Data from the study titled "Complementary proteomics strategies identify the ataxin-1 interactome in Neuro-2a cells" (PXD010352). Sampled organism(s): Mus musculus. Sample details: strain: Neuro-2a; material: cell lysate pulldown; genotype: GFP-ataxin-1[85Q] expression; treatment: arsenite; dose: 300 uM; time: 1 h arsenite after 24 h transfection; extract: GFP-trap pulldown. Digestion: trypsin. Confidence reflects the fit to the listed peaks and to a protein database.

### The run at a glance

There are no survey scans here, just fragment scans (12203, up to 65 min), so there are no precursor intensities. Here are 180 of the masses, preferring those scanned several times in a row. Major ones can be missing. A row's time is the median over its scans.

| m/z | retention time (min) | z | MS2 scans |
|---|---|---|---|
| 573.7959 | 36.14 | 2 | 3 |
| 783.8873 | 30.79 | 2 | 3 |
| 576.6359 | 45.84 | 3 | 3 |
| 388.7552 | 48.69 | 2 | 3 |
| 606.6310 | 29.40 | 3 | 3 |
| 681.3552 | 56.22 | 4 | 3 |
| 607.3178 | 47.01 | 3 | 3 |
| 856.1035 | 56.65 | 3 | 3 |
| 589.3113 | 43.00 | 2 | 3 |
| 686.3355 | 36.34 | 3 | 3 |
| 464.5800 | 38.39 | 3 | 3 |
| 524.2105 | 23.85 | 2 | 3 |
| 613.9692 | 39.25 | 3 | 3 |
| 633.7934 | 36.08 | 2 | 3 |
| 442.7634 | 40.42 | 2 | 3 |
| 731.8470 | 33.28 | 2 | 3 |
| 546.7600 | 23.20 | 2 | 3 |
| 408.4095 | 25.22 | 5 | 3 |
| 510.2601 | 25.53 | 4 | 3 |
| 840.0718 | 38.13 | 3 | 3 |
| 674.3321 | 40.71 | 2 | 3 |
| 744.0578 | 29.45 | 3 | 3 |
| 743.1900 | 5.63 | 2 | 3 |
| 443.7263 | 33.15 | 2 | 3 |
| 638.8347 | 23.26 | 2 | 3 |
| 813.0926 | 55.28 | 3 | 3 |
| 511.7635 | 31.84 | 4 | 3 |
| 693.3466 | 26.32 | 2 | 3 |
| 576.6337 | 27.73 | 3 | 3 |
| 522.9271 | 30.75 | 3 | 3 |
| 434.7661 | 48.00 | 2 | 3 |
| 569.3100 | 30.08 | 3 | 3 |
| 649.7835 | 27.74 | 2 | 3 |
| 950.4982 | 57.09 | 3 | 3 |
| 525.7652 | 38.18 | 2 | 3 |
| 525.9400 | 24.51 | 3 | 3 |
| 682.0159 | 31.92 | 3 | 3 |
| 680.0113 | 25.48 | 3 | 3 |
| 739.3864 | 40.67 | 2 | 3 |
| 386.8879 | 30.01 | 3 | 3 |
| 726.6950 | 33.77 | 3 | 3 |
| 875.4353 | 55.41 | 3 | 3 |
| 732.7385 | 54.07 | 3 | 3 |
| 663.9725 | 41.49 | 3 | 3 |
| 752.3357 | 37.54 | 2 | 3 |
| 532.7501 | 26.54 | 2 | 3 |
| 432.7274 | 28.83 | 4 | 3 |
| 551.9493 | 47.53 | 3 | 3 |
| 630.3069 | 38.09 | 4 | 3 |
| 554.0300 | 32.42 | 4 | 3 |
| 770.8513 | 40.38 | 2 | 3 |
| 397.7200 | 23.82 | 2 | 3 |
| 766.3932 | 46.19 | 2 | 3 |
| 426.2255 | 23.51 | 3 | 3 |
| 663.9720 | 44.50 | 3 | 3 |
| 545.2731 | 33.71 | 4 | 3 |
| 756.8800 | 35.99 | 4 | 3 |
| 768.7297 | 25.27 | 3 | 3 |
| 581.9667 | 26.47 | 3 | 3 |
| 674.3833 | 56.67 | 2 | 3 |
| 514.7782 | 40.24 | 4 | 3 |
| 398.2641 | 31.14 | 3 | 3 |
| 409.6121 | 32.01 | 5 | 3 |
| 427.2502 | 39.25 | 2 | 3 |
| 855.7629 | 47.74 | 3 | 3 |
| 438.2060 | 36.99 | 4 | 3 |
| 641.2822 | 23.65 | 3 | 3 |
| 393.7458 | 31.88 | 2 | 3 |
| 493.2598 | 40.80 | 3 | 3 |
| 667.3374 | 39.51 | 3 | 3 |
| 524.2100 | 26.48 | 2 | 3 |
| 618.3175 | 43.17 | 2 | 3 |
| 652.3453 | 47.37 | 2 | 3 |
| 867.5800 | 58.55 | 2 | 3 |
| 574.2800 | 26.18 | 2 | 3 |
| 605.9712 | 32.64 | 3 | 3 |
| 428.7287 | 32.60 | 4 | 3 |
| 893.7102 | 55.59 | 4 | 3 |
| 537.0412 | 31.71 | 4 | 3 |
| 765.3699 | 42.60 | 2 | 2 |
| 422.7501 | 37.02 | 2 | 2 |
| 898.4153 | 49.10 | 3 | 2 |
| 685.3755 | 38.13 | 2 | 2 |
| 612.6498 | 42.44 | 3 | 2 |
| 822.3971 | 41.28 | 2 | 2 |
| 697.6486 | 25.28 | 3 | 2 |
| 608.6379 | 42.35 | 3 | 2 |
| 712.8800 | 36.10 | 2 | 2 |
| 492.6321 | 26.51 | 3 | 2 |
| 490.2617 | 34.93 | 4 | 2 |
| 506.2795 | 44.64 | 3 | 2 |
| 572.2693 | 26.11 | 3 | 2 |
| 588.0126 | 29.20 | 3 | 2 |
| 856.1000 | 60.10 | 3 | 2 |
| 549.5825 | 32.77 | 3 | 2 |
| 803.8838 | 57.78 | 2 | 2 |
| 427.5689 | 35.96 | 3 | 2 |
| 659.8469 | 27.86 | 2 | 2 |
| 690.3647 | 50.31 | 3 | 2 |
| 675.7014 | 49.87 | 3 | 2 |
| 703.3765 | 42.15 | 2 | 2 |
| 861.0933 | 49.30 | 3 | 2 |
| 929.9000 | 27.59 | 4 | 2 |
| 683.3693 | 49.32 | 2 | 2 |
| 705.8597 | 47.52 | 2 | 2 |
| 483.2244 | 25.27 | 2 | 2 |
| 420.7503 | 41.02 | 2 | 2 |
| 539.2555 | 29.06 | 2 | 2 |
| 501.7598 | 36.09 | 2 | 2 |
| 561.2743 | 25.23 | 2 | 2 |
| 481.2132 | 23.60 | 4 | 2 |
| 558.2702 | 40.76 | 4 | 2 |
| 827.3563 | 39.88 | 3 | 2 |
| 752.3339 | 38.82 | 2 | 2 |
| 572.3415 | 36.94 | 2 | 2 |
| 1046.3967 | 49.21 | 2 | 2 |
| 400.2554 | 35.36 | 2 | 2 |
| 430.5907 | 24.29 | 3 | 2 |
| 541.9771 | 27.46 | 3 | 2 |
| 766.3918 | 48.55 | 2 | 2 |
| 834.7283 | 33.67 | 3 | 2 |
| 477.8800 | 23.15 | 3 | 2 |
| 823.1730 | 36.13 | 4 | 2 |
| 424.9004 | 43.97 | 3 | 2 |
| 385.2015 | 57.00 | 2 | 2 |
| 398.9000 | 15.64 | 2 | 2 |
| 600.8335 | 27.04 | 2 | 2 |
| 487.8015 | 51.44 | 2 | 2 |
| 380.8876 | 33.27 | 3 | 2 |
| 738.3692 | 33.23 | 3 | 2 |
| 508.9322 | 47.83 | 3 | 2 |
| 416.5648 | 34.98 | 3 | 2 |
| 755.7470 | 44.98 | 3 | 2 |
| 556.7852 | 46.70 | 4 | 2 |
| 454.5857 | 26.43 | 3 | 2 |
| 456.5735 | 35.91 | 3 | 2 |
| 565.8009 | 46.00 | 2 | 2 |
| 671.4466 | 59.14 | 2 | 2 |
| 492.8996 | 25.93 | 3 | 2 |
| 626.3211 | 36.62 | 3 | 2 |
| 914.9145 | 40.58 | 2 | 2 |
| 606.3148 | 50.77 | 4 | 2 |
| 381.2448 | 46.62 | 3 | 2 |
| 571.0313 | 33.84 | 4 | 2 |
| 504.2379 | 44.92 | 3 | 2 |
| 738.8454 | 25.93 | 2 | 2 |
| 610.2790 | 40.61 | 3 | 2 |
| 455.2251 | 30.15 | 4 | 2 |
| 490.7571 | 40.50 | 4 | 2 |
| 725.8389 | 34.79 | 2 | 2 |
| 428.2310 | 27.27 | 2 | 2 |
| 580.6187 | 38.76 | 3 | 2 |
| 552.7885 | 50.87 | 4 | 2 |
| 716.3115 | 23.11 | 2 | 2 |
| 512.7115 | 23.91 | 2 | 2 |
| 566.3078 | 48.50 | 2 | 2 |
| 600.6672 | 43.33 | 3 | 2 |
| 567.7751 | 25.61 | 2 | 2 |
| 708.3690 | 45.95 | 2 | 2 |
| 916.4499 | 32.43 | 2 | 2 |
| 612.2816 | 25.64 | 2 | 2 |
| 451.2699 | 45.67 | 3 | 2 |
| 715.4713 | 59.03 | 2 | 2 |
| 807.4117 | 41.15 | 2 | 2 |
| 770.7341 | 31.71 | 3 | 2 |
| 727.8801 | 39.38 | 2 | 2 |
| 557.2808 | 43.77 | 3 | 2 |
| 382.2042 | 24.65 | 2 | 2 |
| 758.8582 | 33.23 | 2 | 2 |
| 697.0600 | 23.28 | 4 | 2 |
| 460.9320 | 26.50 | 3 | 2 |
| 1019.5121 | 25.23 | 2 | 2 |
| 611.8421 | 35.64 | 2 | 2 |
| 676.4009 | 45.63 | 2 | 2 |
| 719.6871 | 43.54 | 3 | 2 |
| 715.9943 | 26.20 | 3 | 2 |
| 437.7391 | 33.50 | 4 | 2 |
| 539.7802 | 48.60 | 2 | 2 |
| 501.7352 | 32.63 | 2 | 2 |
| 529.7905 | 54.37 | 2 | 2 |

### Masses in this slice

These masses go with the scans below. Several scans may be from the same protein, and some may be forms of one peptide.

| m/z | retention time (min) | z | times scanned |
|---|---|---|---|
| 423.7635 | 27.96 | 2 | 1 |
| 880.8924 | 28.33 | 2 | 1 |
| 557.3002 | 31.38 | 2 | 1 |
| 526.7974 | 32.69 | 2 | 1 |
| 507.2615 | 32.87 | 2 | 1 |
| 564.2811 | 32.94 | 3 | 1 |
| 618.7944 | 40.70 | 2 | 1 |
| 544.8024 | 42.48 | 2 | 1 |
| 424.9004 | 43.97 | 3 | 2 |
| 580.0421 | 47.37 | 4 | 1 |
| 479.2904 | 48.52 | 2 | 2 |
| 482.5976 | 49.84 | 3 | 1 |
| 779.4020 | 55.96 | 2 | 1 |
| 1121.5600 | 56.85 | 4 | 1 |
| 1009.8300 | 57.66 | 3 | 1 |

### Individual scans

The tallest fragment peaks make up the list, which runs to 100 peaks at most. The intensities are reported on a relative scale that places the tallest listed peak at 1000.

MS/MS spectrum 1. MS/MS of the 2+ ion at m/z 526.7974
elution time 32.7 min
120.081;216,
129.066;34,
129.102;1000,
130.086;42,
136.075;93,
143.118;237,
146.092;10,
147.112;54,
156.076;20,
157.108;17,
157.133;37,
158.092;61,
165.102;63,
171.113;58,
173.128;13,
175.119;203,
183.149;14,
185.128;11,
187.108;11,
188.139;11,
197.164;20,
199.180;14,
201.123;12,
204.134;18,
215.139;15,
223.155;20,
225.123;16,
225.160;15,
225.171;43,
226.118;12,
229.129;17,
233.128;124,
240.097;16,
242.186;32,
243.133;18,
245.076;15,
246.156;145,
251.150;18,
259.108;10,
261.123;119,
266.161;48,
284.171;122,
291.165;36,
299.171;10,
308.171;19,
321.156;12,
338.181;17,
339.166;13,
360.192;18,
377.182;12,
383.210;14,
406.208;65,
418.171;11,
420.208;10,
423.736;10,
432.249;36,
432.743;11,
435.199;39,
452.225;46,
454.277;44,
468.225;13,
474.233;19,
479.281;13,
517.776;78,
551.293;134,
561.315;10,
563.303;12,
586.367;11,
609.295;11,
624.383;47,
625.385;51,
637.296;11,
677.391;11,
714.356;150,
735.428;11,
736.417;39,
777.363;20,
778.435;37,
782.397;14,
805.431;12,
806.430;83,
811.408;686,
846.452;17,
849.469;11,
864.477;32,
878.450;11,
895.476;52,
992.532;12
Suggested sequence: LKPYVNYR, confident, 99%
Source protein: Large ribosomal subunit protein mL41 (Mrpl41, Q9CQN7)
Marked peaks: 175.12 [y(1)+], 338.18 [y(2)+], 452.23 [y(3)+], 551.29 [y(4)+], 714.36 [y(5)+], 811.41 [y(6)+], 406.21 [y(6)++], 242.19 [b(2)+], 157.11 [y(1)-H2O+], 158.09 [y(1)-NH3+], 321.16 [y(2)-NH3+], 435.20 [y(3)-NH3+], 225.16 [b(2)-NH3+], 360.19 [internal-PYV], 377.18 [internal-YVN], 474.23 [internal-PYVN], 637.30 [internal-PYVNY], 136.08 [imm. Y]

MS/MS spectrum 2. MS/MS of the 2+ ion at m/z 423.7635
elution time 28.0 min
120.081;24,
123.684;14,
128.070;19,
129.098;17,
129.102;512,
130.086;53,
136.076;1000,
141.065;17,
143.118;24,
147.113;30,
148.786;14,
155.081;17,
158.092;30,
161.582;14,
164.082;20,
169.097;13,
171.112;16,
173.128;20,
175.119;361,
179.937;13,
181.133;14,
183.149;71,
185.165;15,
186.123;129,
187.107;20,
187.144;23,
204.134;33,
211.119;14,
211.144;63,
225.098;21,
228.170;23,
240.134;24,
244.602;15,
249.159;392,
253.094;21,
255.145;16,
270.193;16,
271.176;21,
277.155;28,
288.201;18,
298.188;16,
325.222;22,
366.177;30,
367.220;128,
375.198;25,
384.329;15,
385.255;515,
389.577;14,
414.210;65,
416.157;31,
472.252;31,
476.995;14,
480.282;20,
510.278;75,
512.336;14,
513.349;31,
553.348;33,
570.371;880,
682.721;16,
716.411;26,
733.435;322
Suggested sequence: LYGKPIR, confident, 99%
Source protein: Splicing factor 3B subunit 4 (Sf3b4, Q8QZY9)
Marked peaks: 175.12 [y(1)+], 288.20 [y(2)+], 385.26 [y(3)+], 513.35 [y(4)+], 570.37 [y(5)+], 733.44 [y(6)+], 367.22 [y(6)++], 277.16 [b(2)+], 158.09 [y(1)-NH3+], 270.19 [y(2)-H2O+], 271.18 [y(2)-NH3+], 553.35 [y(5)-NH3+], 716.41 [y(6)-NH3+], 249.16 [a(2)+], 183.15 [internal-PI-CO], 186.12 [internal-GK], 211.14 [internal-PI], 136.08 [imm. Y]

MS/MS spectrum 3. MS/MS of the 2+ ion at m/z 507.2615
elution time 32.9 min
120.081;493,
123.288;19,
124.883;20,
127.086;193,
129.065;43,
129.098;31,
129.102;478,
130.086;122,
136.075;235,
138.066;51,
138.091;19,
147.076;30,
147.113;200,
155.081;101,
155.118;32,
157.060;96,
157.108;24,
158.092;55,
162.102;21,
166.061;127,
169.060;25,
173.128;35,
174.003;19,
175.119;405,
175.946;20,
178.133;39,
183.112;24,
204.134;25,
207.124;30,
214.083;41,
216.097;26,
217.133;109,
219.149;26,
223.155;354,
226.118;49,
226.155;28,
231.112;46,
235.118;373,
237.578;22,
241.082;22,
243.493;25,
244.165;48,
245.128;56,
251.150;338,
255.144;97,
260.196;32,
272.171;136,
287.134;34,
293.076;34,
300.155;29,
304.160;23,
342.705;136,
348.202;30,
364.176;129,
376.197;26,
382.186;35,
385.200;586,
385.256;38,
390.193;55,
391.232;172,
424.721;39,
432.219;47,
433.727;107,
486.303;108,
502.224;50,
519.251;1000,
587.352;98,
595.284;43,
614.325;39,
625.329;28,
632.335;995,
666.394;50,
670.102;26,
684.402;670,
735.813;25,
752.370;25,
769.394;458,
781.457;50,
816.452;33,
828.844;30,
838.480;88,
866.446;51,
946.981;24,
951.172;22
Suggested sequence: FPHLSQER, confident, 99%
Source protein: Large ribosomal subunit protein uL29m (Mrpl47, Q8K2Y7)
Marked peaks: 175.12 [y(1)+], 304.16 [y(2)+], 432.22 [y(3)+], 519.25 [y(4)+], 632.34 [y(5)+], 769.39 [y(6)+], 385.20 [y(6)++], 866.45 [y(7)+], 433.73 [y(7)++], 245.13 [b(2)+], 382.19 [b(3)+], 157.11 [y(1)-H2O+], 158.09 [y(1)-NH3+], 287.13 [y(2)-NH3+], 502.22 [y(4)-NH3+], 614.33 [y(5)-H2O+], 752.37 [y(6)-NH3+], 376.20 [y(6)-H2O++], 424.72 [y(7)-H2O++], 364.18 [b(3)-H2O+], 217.13 [a(2)+], 207.12 [internal-PH-CO], 216.10 [internal-SQ], 223.16 [internal-HL-CO], 235.12 [internal-PH], 251.15 [internal-HL], 348.20 [internal-PHL], 120.08 [imm. F]

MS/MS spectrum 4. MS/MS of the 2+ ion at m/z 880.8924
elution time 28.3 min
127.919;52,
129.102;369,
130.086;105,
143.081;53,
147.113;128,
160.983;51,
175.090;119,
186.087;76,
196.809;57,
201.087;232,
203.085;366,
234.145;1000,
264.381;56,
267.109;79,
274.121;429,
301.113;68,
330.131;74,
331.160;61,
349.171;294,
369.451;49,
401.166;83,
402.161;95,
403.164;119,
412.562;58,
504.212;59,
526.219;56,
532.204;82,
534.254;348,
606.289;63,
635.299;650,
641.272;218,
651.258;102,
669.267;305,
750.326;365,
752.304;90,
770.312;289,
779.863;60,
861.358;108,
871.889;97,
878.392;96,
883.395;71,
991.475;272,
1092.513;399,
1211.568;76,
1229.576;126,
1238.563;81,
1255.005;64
Suggested sequence: MAAEEHTLQDTGQDSK, confident, 99%
Source protein: Arginine and glutamate rich 1 (Arglu1, A0A140LIS5)
Marked peaks: 147.11 [y(1)+], 234.15 [y(2)+], 349.17 [y(3)+], 534.25 [y(5)+], 635.30 [y(6)+], 750.33 [y(7)+], 878.39 [y(8)+], 991.48 [y(9)+], 1092.51 [y(10)+], 1229.58 [y(11)+], 203.09 [b(2)+], 274.12 [b(3)+], 403.16 [b(4)+], 532.20 [b(5)+], 669.27 [b(6)+], 770.31 [b(7)+], 883.40 [b(8)+], 129.10 [y(1)-H2O+], 130.09 [y(1)-NH3+], 331.16 [y(3)-H2O+], 861.36 [y(8)-NH3+], 1211.57 [y(11)-H2O+], 606.29 [y(11)-H2O++], 651.26 [b(6)-H2O+], 752.30 [b(7)-H2O+], 175.09 [a(2)+], 504.21 [a(5)+], 641.27 [a(6)+], 871.89 [p-H2O++], 143.08 [internal-AA], 186.09 [internal-GQ], 201.09 [internal-AE], 267.11 [internal-EH], 301.11 [internal-GQD], 330.13 [internal-AEE], 401.17 [internal-AAEE], 402.16 [internal-QDTG]

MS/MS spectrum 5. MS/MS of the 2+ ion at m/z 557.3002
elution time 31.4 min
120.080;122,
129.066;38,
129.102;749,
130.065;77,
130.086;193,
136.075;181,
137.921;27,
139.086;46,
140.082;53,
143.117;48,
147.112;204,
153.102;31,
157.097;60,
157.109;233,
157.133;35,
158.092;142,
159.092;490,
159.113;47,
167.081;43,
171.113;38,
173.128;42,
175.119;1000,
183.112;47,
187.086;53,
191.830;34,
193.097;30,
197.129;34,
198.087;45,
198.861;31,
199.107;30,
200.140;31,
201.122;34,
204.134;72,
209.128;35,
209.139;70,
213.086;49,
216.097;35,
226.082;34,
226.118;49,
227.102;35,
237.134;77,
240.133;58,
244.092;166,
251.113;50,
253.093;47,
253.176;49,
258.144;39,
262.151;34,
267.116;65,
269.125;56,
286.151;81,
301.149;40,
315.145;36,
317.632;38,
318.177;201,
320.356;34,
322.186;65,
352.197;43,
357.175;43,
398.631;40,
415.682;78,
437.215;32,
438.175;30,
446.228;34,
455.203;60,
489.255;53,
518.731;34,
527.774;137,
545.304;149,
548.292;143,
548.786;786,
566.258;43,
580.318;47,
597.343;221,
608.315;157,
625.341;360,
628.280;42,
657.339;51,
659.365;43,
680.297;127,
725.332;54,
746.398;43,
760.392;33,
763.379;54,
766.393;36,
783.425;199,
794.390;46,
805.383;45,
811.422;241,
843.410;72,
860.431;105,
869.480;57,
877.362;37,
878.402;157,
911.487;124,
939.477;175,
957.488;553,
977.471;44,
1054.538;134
Suggested sequence: RPNSGLWQR, confident, 99%
Source protein: Large ribosomal subunit protein uL2m (Mrpl2, Q9D773)
Marked peaks: 175.12 [y(1)+], 489.26 [y(3)+], 659.37 [y(5)+], 746.40 [y(6)+], 860.43 [y(7)+], 957.49 [y(8)+], 625.34 [b(6)+], 811.42 [b(7)+], 939.48 [b(8)+], 157.11 [y(1)-H2O+], 158.09 [y(1)-NH3+], 286.15 [y(2)-NH3+], 843.41 [y(7)-NH3+], 237.13 [b(2)-NH3+], 608.32 [b(6)-NH3+], 794.39 [b(7)-NH3+], 597.34 [a(6)+], 783.43 [a(7)+], 911.49 [a(8)+], 548.29 [p-H2O++], 548.79 [p-NH3++], 143.12 [internal-GL-CO], 171.11 [internal-GL], 240.13 [internal-SGL-H2O], 258.14 [internal-SGL], 315.15 [internal-WQ], 159.09 [imm. W]

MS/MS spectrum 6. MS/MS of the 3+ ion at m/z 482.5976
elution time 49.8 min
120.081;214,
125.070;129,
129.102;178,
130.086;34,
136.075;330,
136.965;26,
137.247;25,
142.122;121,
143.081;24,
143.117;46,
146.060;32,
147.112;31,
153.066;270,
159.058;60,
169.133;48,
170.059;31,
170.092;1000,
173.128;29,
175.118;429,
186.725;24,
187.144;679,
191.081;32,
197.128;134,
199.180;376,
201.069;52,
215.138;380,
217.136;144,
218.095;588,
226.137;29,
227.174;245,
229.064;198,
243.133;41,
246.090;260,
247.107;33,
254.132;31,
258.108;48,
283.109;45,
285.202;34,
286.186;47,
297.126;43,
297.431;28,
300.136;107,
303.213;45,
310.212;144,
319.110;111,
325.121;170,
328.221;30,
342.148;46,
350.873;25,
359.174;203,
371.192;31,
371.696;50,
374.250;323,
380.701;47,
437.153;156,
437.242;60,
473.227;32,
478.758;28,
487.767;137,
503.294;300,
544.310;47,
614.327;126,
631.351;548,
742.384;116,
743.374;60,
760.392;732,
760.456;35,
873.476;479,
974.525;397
Suggested sequence: NMLLTLEQEAKR, confident, 99%
Source protein: Large ribosomal subunit protein uL29m (Mrpl47, Q8K2Y7)
Marked peaks: 175.12 [y(1)+], 303.21 [y(2)+], 374.25 [y(3)+], 503.29 [y(4)+], 631.35 [y(5)+], 760.39 [y(6)+], 380.70 [y(6)++], 873.48 [y(7)+], 437.24 [y(7)++], 974.53 [y(8)+], 487.77 [y(8)++], 544.31 [y(9)++], 246.09 [b(2)+], 359.17 [b(3)+], 285.20 [y(2)-H2O+], 286.19 [y(2)-NH3+], 614.33 [y(5)-NH3+], 742.38 [y(6)-H2O+], 743.37 [y(6)-NH3+], 371.70 [y(6)-H2O++], 478.76 [y(8)-H2O++], 229.06 [b(2)-NH3+], 342.15 [b(3)-NH3+], 218.10 [a(2)+], 187.14 [internal-LT-CO], 197.13 [internal-LT-H2O], 199.18 [internal-LL-CO], 215.14 [internal-LT], 227.17 [internal-LL], 243.13 [internal-LE], 258.11 [internal-EQ], 310.21 [internal-LLT-H2O], 328.22 [internal-LLT], 371.19 [internal-LEQ]

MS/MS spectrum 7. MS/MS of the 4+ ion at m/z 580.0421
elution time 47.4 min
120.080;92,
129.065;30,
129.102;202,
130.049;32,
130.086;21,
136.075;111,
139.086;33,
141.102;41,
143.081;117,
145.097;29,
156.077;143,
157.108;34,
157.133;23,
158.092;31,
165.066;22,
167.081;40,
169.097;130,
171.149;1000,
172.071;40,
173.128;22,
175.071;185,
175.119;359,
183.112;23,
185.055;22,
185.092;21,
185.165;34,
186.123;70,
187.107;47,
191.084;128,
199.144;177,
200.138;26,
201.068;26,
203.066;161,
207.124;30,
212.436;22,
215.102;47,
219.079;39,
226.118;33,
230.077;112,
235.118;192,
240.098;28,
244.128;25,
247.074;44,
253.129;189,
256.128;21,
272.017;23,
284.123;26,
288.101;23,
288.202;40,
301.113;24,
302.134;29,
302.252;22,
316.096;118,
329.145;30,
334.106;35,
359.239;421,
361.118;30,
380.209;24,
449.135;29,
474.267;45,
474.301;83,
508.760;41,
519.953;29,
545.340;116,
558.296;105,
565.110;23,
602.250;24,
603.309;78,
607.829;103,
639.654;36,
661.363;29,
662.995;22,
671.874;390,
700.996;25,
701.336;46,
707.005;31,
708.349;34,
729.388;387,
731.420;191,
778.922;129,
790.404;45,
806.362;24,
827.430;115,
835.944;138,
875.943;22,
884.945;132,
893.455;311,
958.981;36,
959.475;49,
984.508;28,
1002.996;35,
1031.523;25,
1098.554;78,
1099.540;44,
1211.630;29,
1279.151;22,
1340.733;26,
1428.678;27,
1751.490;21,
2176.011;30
Suggested sequence: VVDSMDNVDKVVQEREDALR, confident, 99%
Source protein: Large ribosomal subunit protein uL29m (Mrpl47, Q8K2Y7)
Marked peaks: 175.12 [y(1)+], 288.20 [y(2)+], 359.24 [y(3)+], 474.27 [y(4)+], 603.31 [y(5)+], 380.21 [y(6)++], 508.76 [y(8)++], 558.30 [y(9)++], 607.83 [y(10)++], 671.87 [y(11)++], 729.39 [y(12)++], 778.92 [y(13)++], 835.94 [y(14)++], 893.46 [y(15)++], 958.98 [y(16)++], 639.65 [y(16)+++], 707.01 [y(18)+++], 199.14 [b(2)+], 157.11 [y(1)-H2O+], 158.09 [y(1)-NH3+], 1098.55 [y(9)-NH3+], 827.43 [y(14)-NH3++], 884.95 [y(15)-NH3++], 171.15 [a(2)+], 175.07 [internal-DS-CO], 185.06 [internal-DS-H2O], 187.11 [internal-VD-CO], 191.08 [internal-SM-CO], 201.07 [internal-SM-H2O], 203.07 [internal-DS], 215.10 [internal-VD], 219.08 [internal-SM], 230.08 [internal-DN], 244.13 [internal-DK], 247.07 [internal-MD], 284.12 [internal-VDS-H2O], 302.13 [internal-VDS], 316.10 [internal-DSM-H2O], 329.15 [internal-DNV], 334.11 [internal-DSM], 361.12 [internal-MDN], 449.14 [internal-DSMD], 959.48 [y(16)++ 13C]

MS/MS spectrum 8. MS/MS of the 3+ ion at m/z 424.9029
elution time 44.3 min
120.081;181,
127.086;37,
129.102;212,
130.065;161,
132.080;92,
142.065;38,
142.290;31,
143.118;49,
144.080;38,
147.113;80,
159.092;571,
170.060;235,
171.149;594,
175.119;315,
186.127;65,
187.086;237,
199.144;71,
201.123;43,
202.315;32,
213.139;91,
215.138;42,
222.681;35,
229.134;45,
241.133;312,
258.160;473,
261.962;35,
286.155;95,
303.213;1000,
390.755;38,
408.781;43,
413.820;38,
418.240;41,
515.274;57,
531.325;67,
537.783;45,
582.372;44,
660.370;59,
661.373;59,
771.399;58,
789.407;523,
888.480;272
Suggested sequence: VVWVEEIDKR, tentative, 50%; else VVWVEELDKR, tentative, 50%
Leucine and isoleucine cannot be told apart here.
Source protein: ATP-dependent RNA helicase DDX3X (Ddx3x, Q62167) (or a close relative)
Marked peaks for the first candidate: 175.12 [y(1)+], 303.21 [y(2)+], 418.24 [y(3)+], 531.33 [y(4)+], 660.37 [y(5)+], 789.41 [y(6)+], 888.48 [y(7)+], 537.78 [y(8)++], 199.14 [b(2)+], 771.40 [y(6)-H2O+], 171.15 [a(2)+], 258.16 [internal-VW-CO], 286.16 [internal-VW], 159.09 [imm. W]

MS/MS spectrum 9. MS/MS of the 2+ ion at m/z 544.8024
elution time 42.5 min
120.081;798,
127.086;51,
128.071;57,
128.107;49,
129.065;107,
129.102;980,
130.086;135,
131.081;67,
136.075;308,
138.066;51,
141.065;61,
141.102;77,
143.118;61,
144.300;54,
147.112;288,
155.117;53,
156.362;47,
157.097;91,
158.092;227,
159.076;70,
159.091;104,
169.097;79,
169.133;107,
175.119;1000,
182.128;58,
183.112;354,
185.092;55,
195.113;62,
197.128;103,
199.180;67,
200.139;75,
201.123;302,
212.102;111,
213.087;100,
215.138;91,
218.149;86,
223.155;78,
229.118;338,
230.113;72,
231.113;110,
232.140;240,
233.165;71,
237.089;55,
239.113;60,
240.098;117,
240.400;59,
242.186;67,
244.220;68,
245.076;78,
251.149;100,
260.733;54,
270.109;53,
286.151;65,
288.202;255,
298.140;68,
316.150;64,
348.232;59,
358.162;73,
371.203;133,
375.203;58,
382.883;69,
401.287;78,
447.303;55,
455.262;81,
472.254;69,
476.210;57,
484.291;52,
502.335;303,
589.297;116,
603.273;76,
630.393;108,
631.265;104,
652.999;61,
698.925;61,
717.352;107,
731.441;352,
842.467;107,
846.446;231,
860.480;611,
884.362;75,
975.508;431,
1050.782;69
Suggested sequence: LDETQTLLR, confident, 99%
Source protein: Dynactin subunit 1 (Dctn1, O08788)
Marked peaks: 175.12 [y(1)+], 288.20 [y(2)+], 401.29 [y(3)+], 502.34 [y(4)+], 630.39 [y(5)+], 731.44 [y(6)+], 860.48 [y(7)+], 975.51 [y(8)+], 229.12 [b(2)+], 358.16 [b(3)+], 158.09 [y(1)-NH3+], 842.47 [y(7)-H2O+], 201.12 [a(2)+]

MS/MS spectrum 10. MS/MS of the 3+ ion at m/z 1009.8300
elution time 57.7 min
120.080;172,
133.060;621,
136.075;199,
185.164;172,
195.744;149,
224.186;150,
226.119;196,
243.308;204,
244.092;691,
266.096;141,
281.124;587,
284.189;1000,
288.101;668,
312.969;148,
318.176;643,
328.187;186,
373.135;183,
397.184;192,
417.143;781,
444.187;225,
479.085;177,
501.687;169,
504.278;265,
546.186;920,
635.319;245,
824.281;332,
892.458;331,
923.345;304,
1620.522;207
Suggested sequence: [Acetyl]-MNEEYDVIVLGTGLTECILSGIMSVNGK, fairly confident, 90%
Source protein: Rab GDP dissociation inhibitor beta (Gdi2, Q61598)
Marked peaks: 318.18 [y(3)+], 504.28 [y(5)+], 635.32 [y(6)+], 892.46 [y(9)+], 288.10 [b(2)+], 417.14 [b(3)+], 546.19 [b(4)+], 824.28 [b(6)+], 923.35 [b(7)+], 244.09 [internal-NE], 328.19 [internal-DVI], 373.14 [internal-NEE], 136.08 [imm. Y]

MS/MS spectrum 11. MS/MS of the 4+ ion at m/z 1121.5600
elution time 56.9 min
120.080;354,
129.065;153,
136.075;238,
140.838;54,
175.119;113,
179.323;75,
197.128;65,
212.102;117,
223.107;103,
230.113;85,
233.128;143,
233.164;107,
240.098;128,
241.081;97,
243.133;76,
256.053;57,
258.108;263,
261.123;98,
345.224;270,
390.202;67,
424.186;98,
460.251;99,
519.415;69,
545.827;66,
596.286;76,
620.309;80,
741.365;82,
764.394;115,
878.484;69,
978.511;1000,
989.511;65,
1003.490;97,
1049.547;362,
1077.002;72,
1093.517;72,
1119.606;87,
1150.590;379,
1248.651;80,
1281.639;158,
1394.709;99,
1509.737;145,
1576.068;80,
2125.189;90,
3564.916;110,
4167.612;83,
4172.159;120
Suggested sequence: EQPYYLNLLELFLQSSYQTEIGQTLDLMTAPQGHVDLGR with an M+2 precursor, doubtful, 35%; else EQPYYLNLLELFLQ[Deamidated]SSYQTEIGQTLDLMTAPQGHVDLGR with an M+1 precursor, doubtful, 15%; else EQPYYLNLLELFLQSSYQ[Deamidated]TEIGQTLDLMTAPQGHVDLGR with an M+1 precursor, doubtful, 15%; else EQPYYLNLLELFLQSSYQTEIGQ[Deamidated]TLDLMTAPQGHVDLGR with an M+1 precursor, doubtful, 15%
A deamidated peptide is hard to tell from a heavier isotope of the unmodified one.
Source protein: Farnesyl pyrophosphate synthase (Fdps, Q920E5)
Marked peaks for the first candidate: 175.12 [y(1)+], 345.22 [y(3)+], 460.25 [y(4)+], 978.51 [y(9)+], 1049.55 [y(10)+], 1150.59 [y(11)+], 1281.64 [y(12)+], 1394.71 [y(13)+], 1509.74 [y(14)+], 258.11 [b(2)+], 240.10 [b(2)-H2O+], 241.08 [b(2)-NH3+], 1003.49 [b(8)-H2O+], 230.11 [a(2)+], 233.13 [internal-PY-CO], 243.13 [internal-LE], 261.12 [internal-PY], 390.20 [internal-ELF], 424.19 [internal-PYY], 764.39 [internal-PYYLNL], 120.08 [imm. F], 136.08 [imm. Y]

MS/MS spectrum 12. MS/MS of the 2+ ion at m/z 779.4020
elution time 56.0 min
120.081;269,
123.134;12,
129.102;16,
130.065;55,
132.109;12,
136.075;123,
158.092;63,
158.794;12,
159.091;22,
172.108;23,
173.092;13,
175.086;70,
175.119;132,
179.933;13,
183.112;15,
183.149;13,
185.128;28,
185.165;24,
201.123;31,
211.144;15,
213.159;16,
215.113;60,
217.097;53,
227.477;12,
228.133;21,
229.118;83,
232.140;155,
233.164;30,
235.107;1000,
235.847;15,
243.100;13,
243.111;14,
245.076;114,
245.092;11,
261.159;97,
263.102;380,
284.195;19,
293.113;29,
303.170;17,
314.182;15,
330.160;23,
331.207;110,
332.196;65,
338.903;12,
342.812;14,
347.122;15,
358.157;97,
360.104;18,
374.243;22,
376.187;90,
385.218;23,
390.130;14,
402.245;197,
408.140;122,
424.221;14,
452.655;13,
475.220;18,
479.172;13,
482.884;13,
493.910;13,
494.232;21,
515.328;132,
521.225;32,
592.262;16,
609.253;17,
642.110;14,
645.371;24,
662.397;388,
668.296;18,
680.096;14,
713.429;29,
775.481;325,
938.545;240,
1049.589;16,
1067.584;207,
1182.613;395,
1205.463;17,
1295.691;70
Suggested sequence: DFLDEYIFLAVGR, confident, 99%
Source protein: ATP-dependent RNA helicase DDX3X (Ddx3x, Q62167) (or a close relative)
Marked peaks: 175.12 [y(1)+], 232.14 [y(2)+], 331.21 [y(3)+], 402.25 [y(4)+], 515.33 [y(5)+], 662.40 [y(6)+], 775.48 [y(7)+], 938.55 [y(8)+], 1067.58 [y(9)+], 1182.61 [y(10)+], 1295.69 [y(11)+], 263.10 [b(2)+], 376.19 [b(3)+], 158.09 [y(1)-NH3+], 215.11 [y(2)-NH3+], 314.18 [y(3)-NH3+], 385.22 [y(4)-NH3+], 645.37 [y(6)-NH3+], 245.09 [b(2)-H2O+], 235.11 [a(2)+], 185.13 [internal-LA], 201.12 [internal-LD-CO], 228.13 [internal-AVG], 229.12 [internal-LD], 233.16 [internal-FL-CO], 245.08 [internal-DE], 261.16 [internal-FL], 284.20 [internal-LAV], 293.11 [internal-EY], 332.20 [internal-FLA], 358.16 [internal-LDE], 374.24 [internal-IFL], 390.13 [internal-DEY-H2O], 408.14 [internal-DEY], 424.22 [internal-YIF], 521.23 [internal-LDEY], 120.08 [imm. F], 136.08 [imm. Y]

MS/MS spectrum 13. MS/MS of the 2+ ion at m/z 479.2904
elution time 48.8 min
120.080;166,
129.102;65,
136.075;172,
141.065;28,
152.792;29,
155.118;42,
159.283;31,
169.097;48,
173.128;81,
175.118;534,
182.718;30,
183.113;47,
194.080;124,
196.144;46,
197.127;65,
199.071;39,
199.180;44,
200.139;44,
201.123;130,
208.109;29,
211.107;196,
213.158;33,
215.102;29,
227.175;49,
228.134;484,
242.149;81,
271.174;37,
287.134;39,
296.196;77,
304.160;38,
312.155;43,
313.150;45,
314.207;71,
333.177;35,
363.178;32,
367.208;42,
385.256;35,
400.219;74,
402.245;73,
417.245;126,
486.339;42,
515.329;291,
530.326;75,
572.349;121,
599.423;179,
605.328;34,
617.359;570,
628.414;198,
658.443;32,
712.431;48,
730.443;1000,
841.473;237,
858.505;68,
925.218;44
Suggested sequence: VQLSLLER, confident, 99%
Source protein: Monofunctional C1-tetrahydrofolate synthase, mitochondrial (Mthfd1l, Q3V3R1)
Marked peaks: 175.12 [y(1)+], 304.16 [y(2)+], 417.25 [y(3)+], 530.33 [y(4)+], 617.36 [y(5)+], 730.44 [y(6)+], 858.51 [y(7)+], 228.13 [b(2)+], 287.13 [y(2)-NH3+], 400.22 [y(3)-NH3+], 712.43 [y(6)-H2O+], 841.47 [y(7)-NH3+], 211.11 [b(2)-NH3+], 200.14 [a(2)+], 173.13 [internal-LS-CO], 183.11 [internal-LS-H2O], 199.18 [internal-LL-CO], 201.12 [internal-LS], 227.18 [internal-LL], 242.15 [internal-QL], 296.20 [internal-LSL-H2O], 314.21 [internal-LSL]

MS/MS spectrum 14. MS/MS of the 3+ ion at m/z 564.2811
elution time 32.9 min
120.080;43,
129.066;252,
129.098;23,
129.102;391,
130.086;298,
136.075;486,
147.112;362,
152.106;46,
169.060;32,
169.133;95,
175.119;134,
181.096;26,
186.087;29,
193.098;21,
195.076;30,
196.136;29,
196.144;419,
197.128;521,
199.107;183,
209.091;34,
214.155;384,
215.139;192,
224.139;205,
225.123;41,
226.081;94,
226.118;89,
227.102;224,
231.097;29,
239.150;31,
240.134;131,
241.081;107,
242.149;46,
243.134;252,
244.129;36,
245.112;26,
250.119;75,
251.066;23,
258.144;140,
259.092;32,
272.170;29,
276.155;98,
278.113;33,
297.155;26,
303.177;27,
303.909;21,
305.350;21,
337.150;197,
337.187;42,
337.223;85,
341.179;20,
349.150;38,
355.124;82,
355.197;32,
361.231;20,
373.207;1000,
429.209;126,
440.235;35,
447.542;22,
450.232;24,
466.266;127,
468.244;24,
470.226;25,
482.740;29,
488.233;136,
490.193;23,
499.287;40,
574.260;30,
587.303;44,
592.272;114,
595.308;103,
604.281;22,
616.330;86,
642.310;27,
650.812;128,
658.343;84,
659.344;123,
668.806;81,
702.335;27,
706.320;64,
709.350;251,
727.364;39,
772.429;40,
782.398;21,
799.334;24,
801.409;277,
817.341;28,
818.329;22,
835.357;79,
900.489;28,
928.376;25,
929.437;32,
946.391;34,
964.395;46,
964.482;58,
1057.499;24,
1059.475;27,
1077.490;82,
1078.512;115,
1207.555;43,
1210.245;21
Suggested sequence: QILEENYGQKDPEK, confident, 99%
Source protein: Farnesyl pyrophosphate synthase (Fdps, Q920E5)
Marked peaks: 147.11 [y(1)+], 276.16 [y(2)+], 373.21 [y(3)+], 488.23 [y(4)+], 616.33 [y(5)+], 801.41 [y(7)+], 482.74 [y(8)++], 1078.51 [y(9)+], 1207.56 [y(10)+], 604.28 [y(10)++], 668.81 [y(11)++], 242.15 [b(2)+], 727.36 [b(6)+], 129.10 [y(1)-H2O+], 130.09 [y(1)-NH3+], 258.14 [y(2)-H2O+], 355.20 [y(3)-H2O+], 470.23 [y(4)-H2O+], 224.14 [b(2)-H2O+], 225.12 [b(2)-NH3+], 337.22 [b(3)-H2O+], 466.27 [b(4)-H2O+], 595.31 [b(5)-H2O+], 709.35 [b(6)-H2O+], 929.44 [b(8)-H2O+], 1057.50 [b(9)-H2O+], 650.81 [b(11)-H2O++], 214.16 [a(2)+], 186.09 [internal-GQ], 199.11 [internal-PE-CO], 209.09 [internal-PE-H2O], 215.14 [internal-LE-CO], 227.10 [internal-PE], 231.10 [internal-EE-CO], 241.08 [internal-EE-H2O], 243.13 [internal-LE], 244.13 [internal-KD], 250.12 [internal-NY-CO], 259.09 [internal-EE], 278.11 [internal-NY], 341.18 [internal-KDP], 349.15 [internal-YGQ], 429.21 [internal-GQKD], 136.08 [imm. Y]

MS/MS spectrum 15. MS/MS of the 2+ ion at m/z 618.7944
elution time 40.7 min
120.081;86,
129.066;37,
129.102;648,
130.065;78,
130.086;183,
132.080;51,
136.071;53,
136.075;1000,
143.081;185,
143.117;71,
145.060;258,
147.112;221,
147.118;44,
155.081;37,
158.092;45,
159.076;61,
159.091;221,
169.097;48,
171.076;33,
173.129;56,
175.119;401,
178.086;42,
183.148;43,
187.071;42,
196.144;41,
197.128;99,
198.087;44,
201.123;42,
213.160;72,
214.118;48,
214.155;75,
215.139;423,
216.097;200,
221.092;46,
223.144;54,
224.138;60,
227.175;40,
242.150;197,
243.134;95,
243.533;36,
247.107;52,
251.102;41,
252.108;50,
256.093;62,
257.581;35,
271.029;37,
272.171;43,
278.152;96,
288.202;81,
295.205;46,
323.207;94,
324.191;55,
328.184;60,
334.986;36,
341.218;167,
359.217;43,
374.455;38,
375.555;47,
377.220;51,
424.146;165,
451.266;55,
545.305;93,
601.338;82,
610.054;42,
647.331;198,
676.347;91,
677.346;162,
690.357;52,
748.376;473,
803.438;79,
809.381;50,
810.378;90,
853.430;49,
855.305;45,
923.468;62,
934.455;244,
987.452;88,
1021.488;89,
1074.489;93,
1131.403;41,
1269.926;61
Suggested sequence: SGASWTCQQLR, confident, 99%
Source protein: Large ribosomal subunit protein uL29m (Mrpl47, Q8K2Y7)
Marked peaks: 175.12 [y(1)+], 288.20 [y(2)+], 647.33 [y(5)+], 748.38 [y(6)+], 934.46 [y(7)+], 1021.49 [y(8)+], 145.06 [b(2)+], 216.10 [b(3)+], 158.09 [y(1)-NH3+], 198.09 [b(3)-H2O+], 159.09 [imm. W]

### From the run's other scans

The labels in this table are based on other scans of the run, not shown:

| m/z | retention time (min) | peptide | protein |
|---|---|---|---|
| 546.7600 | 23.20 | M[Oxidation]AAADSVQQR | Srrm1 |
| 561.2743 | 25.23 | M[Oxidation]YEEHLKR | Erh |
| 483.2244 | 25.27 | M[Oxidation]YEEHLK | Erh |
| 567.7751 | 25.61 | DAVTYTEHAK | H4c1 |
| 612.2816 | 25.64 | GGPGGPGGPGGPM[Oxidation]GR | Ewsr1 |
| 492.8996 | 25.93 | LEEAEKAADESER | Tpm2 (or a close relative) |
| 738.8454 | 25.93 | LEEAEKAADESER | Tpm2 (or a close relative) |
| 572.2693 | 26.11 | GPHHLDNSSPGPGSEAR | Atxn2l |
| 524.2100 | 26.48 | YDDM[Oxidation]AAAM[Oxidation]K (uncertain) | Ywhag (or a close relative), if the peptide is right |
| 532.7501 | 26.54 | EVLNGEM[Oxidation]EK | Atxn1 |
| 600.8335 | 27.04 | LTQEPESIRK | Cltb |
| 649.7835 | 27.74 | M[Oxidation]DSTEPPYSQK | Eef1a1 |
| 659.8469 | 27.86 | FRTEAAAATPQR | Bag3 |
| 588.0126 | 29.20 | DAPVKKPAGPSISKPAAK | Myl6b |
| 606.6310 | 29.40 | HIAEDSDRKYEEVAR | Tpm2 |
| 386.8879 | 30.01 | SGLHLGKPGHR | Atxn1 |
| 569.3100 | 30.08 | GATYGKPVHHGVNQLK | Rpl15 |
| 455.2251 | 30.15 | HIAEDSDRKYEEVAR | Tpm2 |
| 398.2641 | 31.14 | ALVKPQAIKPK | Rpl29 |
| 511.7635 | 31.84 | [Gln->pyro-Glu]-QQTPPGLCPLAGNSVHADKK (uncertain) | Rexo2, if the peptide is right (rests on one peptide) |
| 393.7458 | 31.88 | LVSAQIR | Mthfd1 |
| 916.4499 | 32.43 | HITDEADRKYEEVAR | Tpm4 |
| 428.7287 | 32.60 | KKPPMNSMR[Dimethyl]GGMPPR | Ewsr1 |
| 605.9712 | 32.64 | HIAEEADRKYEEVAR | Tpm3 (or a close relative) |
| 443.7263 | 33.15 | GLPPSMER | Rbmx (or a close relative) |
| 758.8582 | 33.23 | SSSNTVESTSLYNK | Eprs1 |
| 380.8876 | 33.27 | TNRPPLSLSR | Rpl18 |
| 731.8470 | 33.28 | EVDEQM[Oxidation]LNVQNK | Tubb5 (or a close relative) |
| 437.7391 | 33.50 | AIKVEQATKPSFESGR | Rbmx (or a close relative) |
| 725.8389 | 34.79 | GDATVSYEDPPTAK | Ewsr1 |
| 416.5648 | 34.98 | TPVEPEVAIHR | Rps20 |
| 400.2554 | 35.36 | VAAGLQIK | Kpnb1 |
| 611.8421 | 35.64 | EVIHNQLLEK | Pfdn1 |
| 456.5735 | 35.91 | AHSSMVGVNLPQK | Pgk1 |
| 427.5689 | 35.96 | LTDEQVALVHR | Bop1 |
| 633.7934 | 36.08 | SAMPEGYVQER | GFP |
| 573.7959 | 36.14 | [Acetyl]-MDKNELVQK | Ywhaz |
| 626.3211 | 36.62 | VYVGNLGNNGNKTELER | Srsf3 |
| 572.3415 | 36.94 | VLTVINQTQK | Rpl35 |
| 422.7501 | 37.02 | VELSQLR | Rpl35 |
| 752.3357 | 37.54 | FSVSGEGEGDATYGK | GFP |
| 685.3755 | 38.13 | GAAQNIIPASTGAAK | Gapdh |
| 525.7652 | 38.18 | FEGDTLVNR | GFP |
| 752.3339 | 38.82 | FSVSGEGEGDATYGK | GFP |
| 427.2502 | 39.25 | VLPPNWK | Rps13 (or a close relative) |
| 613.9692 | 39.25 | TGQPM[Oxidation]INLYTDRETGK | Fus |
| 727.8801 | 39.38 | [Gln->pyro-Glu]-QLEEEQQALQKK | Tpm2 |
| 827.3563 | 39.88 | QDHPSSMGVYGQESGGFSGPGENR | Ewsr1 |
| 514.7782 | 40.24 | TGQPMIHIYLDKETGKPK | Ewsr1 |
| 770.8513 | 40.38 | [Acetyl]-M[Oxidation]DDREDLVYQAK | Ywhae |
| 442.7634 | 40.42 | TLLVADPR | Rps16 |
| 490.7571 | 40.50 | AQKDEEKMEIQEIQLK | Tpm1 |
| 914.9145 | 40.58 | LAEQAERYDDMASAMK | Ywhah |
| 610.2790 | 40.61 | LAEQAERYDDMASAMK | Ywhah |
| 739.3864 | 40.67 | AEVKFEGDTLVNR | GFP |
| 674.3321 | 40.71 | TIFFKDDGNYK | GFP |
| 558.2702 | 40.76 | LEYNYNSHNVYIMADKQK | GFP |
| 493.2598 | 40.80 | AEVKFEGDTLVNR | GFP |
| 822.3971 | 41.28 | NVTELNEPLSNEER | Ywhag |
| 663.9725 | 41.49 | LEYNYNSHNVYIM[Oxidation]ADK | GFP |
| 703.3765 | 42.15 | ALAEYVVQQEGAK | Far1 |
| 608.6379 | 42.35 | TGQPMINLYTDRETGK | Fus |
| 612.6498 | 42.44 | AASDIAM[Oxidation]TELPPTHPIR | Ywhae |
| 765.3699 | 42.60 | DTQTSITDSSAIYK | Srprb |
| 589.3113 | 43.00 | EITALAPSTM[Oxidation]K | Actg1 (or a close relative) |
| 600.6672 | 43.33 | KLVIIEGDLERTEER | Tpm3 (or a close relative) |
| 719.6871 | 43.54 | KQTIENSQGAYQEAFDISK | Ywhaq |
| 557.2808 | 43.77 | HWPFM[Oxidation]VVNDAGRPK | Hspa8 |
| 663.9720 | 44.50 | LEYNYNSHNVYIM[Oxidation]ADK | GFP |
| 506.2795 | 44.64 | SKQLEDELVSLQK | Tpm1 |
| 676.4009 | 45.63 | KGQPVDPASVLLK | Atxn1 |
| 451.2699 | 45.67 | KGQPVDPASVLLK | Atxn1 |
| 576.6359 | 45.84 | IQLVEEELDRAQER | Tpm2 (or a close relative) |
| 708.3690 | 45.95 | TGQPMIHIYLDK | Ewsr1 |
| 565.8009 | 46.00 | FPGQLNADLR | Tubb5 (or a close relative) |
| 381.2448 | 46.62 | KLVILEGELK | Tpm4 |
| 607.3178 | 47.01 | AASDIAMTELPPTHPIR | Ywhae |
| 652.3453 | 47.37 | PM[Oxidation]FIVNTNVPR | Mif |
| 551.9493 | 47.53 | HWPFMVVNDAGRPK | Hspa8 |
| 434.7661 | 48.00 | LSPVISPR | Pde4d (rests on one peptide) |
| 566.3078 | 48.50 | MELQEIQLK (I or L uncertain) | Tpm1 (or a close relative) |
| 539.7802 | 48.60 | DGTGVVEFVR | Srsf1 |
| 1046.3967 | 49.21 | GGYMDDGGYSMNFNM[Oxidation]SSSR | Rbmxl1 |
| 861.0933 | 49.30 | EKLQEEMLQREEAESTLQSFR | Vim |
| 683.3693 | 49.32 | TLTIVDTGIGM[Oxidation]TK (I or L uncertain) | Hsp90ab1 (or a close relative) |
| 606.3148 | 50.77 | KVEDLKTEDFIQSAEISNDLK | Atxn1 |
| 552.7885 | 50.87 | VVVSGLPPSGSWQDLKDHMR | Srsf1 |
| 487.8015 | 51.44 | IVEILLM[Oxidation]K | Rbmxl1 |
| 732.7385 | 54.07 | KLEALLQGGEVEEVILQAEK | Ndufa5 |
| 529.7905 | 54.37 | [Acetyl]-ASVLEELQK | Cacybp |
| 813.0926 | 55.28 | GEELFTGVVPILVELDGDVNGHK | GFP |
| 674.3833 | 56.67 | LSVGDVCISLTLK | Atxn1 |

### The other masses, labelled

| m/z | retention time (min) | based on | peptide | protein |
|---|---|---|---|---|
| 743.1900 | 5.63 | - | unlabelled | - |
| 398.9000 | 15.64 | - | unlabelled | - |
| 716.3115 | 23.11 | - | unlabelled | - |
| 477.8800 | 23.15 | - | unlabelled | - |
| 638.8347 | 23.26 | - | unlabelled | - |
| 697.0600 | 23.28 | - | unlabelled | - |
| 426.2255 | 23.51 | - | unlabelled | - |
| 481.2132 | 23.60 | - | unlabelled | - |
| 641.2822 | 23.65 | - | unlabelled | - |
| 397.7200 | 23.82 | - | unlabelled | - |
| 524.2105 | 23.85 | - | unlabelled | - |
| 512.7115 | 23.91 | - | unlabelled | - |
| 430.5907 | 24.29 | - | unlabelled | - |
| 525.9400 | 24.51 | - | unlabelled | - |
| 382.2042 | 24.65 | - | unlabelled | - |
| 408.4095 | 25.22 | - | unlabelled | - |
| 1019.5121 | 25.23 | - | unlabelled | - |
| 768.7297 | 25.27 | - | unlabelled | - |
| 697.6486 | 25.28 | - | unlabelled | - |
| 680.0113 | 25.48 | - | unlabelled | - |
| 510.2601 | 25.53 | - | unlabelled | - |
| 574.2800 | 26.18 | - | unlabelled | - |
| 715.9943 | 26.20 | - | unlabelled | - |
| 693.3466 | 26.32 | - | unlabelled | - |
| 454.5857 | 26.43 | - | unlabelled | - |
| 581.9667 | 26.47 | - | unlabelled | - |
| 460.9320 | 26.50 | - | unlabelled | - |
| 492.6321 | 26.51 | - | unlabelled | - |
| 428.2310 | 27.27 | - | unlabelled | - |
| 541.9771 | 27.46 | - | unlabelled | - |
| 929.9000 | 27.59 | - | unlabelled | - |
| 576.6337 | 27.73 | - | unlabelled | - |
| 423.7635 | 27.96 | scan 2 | LYGKPIR | Sf3b4 |
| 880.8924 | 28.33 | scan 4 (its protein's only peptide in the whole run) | MAAEEHTLQDTGQDSK | Arglu1 (rests on one peptide) |
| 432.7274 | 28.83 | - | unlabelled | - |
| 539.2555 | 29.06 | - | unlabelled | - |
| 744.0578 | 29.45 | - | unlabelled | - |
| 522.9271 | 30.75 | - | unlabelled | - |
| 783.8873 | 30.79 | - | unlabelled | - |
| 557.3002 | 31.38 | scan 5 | RPNSGLWQR | Mrpl2 |
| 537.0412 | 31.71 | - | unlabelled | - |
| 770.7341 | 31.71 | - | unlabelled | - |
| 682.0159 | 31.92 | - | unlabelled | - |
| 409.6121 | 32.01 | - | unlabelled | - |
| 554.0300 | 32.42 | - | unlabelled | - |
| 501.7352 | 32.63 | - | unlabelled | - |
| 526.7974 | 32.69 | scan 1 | LKPYVNYR | Mrpl41 |
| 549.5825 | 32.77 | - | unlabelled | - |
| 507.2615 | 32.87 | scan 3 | FPHLSQER | Mrpl47 |
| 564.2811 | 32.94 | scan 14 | QILEENYGQKDPEK | Fdps |
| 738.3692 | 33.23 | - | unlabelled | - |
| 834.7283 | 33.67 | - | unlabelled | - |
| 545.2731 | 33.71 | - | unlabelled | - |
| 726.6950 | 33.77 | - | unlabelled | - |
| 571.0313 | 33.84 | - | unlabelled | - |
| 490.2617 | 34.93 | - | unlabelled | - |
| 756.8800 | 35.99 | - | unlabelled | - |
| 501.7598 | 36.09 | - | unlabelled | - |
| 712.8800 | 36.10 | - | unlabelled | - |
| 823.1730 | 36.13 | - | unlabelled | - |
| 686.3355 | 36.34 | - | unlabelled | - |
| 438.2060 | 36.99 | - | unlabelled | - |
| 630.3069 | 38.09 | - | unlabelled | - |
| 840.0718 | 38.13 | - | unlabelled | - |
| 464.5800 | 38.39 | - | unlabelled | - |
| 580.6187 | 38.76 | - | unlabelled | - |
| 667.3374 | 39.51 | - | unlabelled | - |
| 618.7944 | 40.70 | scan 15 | SGASWTCQQLR | Mrpl47 |
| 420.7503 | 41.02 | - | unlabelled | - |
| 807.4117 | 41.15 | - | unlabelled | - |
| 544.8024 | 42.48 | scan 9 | LDETQTLLR | Dctn1 |
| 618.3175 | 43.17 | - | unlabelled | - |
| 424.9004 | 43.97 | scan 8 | VVWVEEIDKR (I or L uncertain) | Ddx3x (or a close relative) |
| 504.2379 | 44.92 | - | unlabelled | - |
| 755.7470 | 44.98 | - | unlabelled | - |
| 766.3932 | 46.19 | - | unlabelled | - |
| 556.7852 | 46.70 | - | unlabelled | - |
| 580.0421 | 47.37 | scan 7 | VVDSMDNVDKVVQEREDALR | Mrpl47 |
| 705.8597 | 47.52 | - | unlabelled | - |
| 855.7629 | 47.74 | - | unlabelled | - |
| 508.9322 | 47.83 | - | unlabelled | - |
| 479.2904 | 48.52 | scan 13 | VQLSLLER | Mthfd1l |
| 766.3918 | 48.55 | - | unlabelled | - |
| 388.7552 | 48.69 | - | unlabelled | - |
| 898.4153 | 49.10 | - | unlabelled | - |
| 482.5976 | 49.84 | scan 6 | NMLLTLEQEAKR | Mrpl47 |
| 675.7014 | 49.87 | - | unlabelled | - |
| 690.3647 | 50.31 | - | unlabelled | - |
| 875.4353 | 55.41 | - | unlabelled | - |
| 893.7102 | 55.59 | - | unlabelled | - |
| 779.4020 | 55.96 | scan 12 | DFLDEYIFLAVGR | Ddx3x (or a close relative) |
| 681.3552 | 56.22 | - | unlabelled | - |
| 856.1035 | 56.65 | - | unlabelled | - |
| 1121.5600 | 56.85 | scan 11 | EQPYYLNLLELFLQSSYQTEIGQTLDLMTAPQGHVDLGR with an M+2 precursor (uncertain) | Fdps |
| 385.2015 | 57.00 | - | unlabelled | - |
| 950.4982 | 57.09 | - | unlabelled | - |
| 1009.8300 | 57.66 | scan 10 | [Acetyl]-MNEEYDVIVLGTGLTECILSGIMSVNGK | Gdi2 |
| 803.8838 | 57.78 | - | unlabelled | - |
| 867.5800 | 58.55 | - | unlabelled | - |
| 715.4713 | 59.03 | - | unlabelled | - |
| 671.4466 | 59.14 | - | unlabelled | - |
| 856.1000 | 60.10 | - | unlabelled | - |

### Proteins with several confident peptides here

- Scans 3, 6, 7 and 15: 4 peptides of Large ribosomal subunit protein uL29m (Mrpl47, Q8K2Y7). These scans cover residues 83-93, 112-123, 137-156 and 240-247 of its 252 residues.
- Scans 8 and 12: 2 peptides of ATP-dependent RNA helicase DDX3X (Ddx3x, Q62167). These scans cover residues 395-407 and 419-428 of its 662 residues. Each could also come from a close relative.
- Scans 11 and 14: 2 peptides of Farnesyl pyrophosphate synthase (Fdps, Q920E5). These scans cover residues 149-187 and 284-297 of its 353 residues.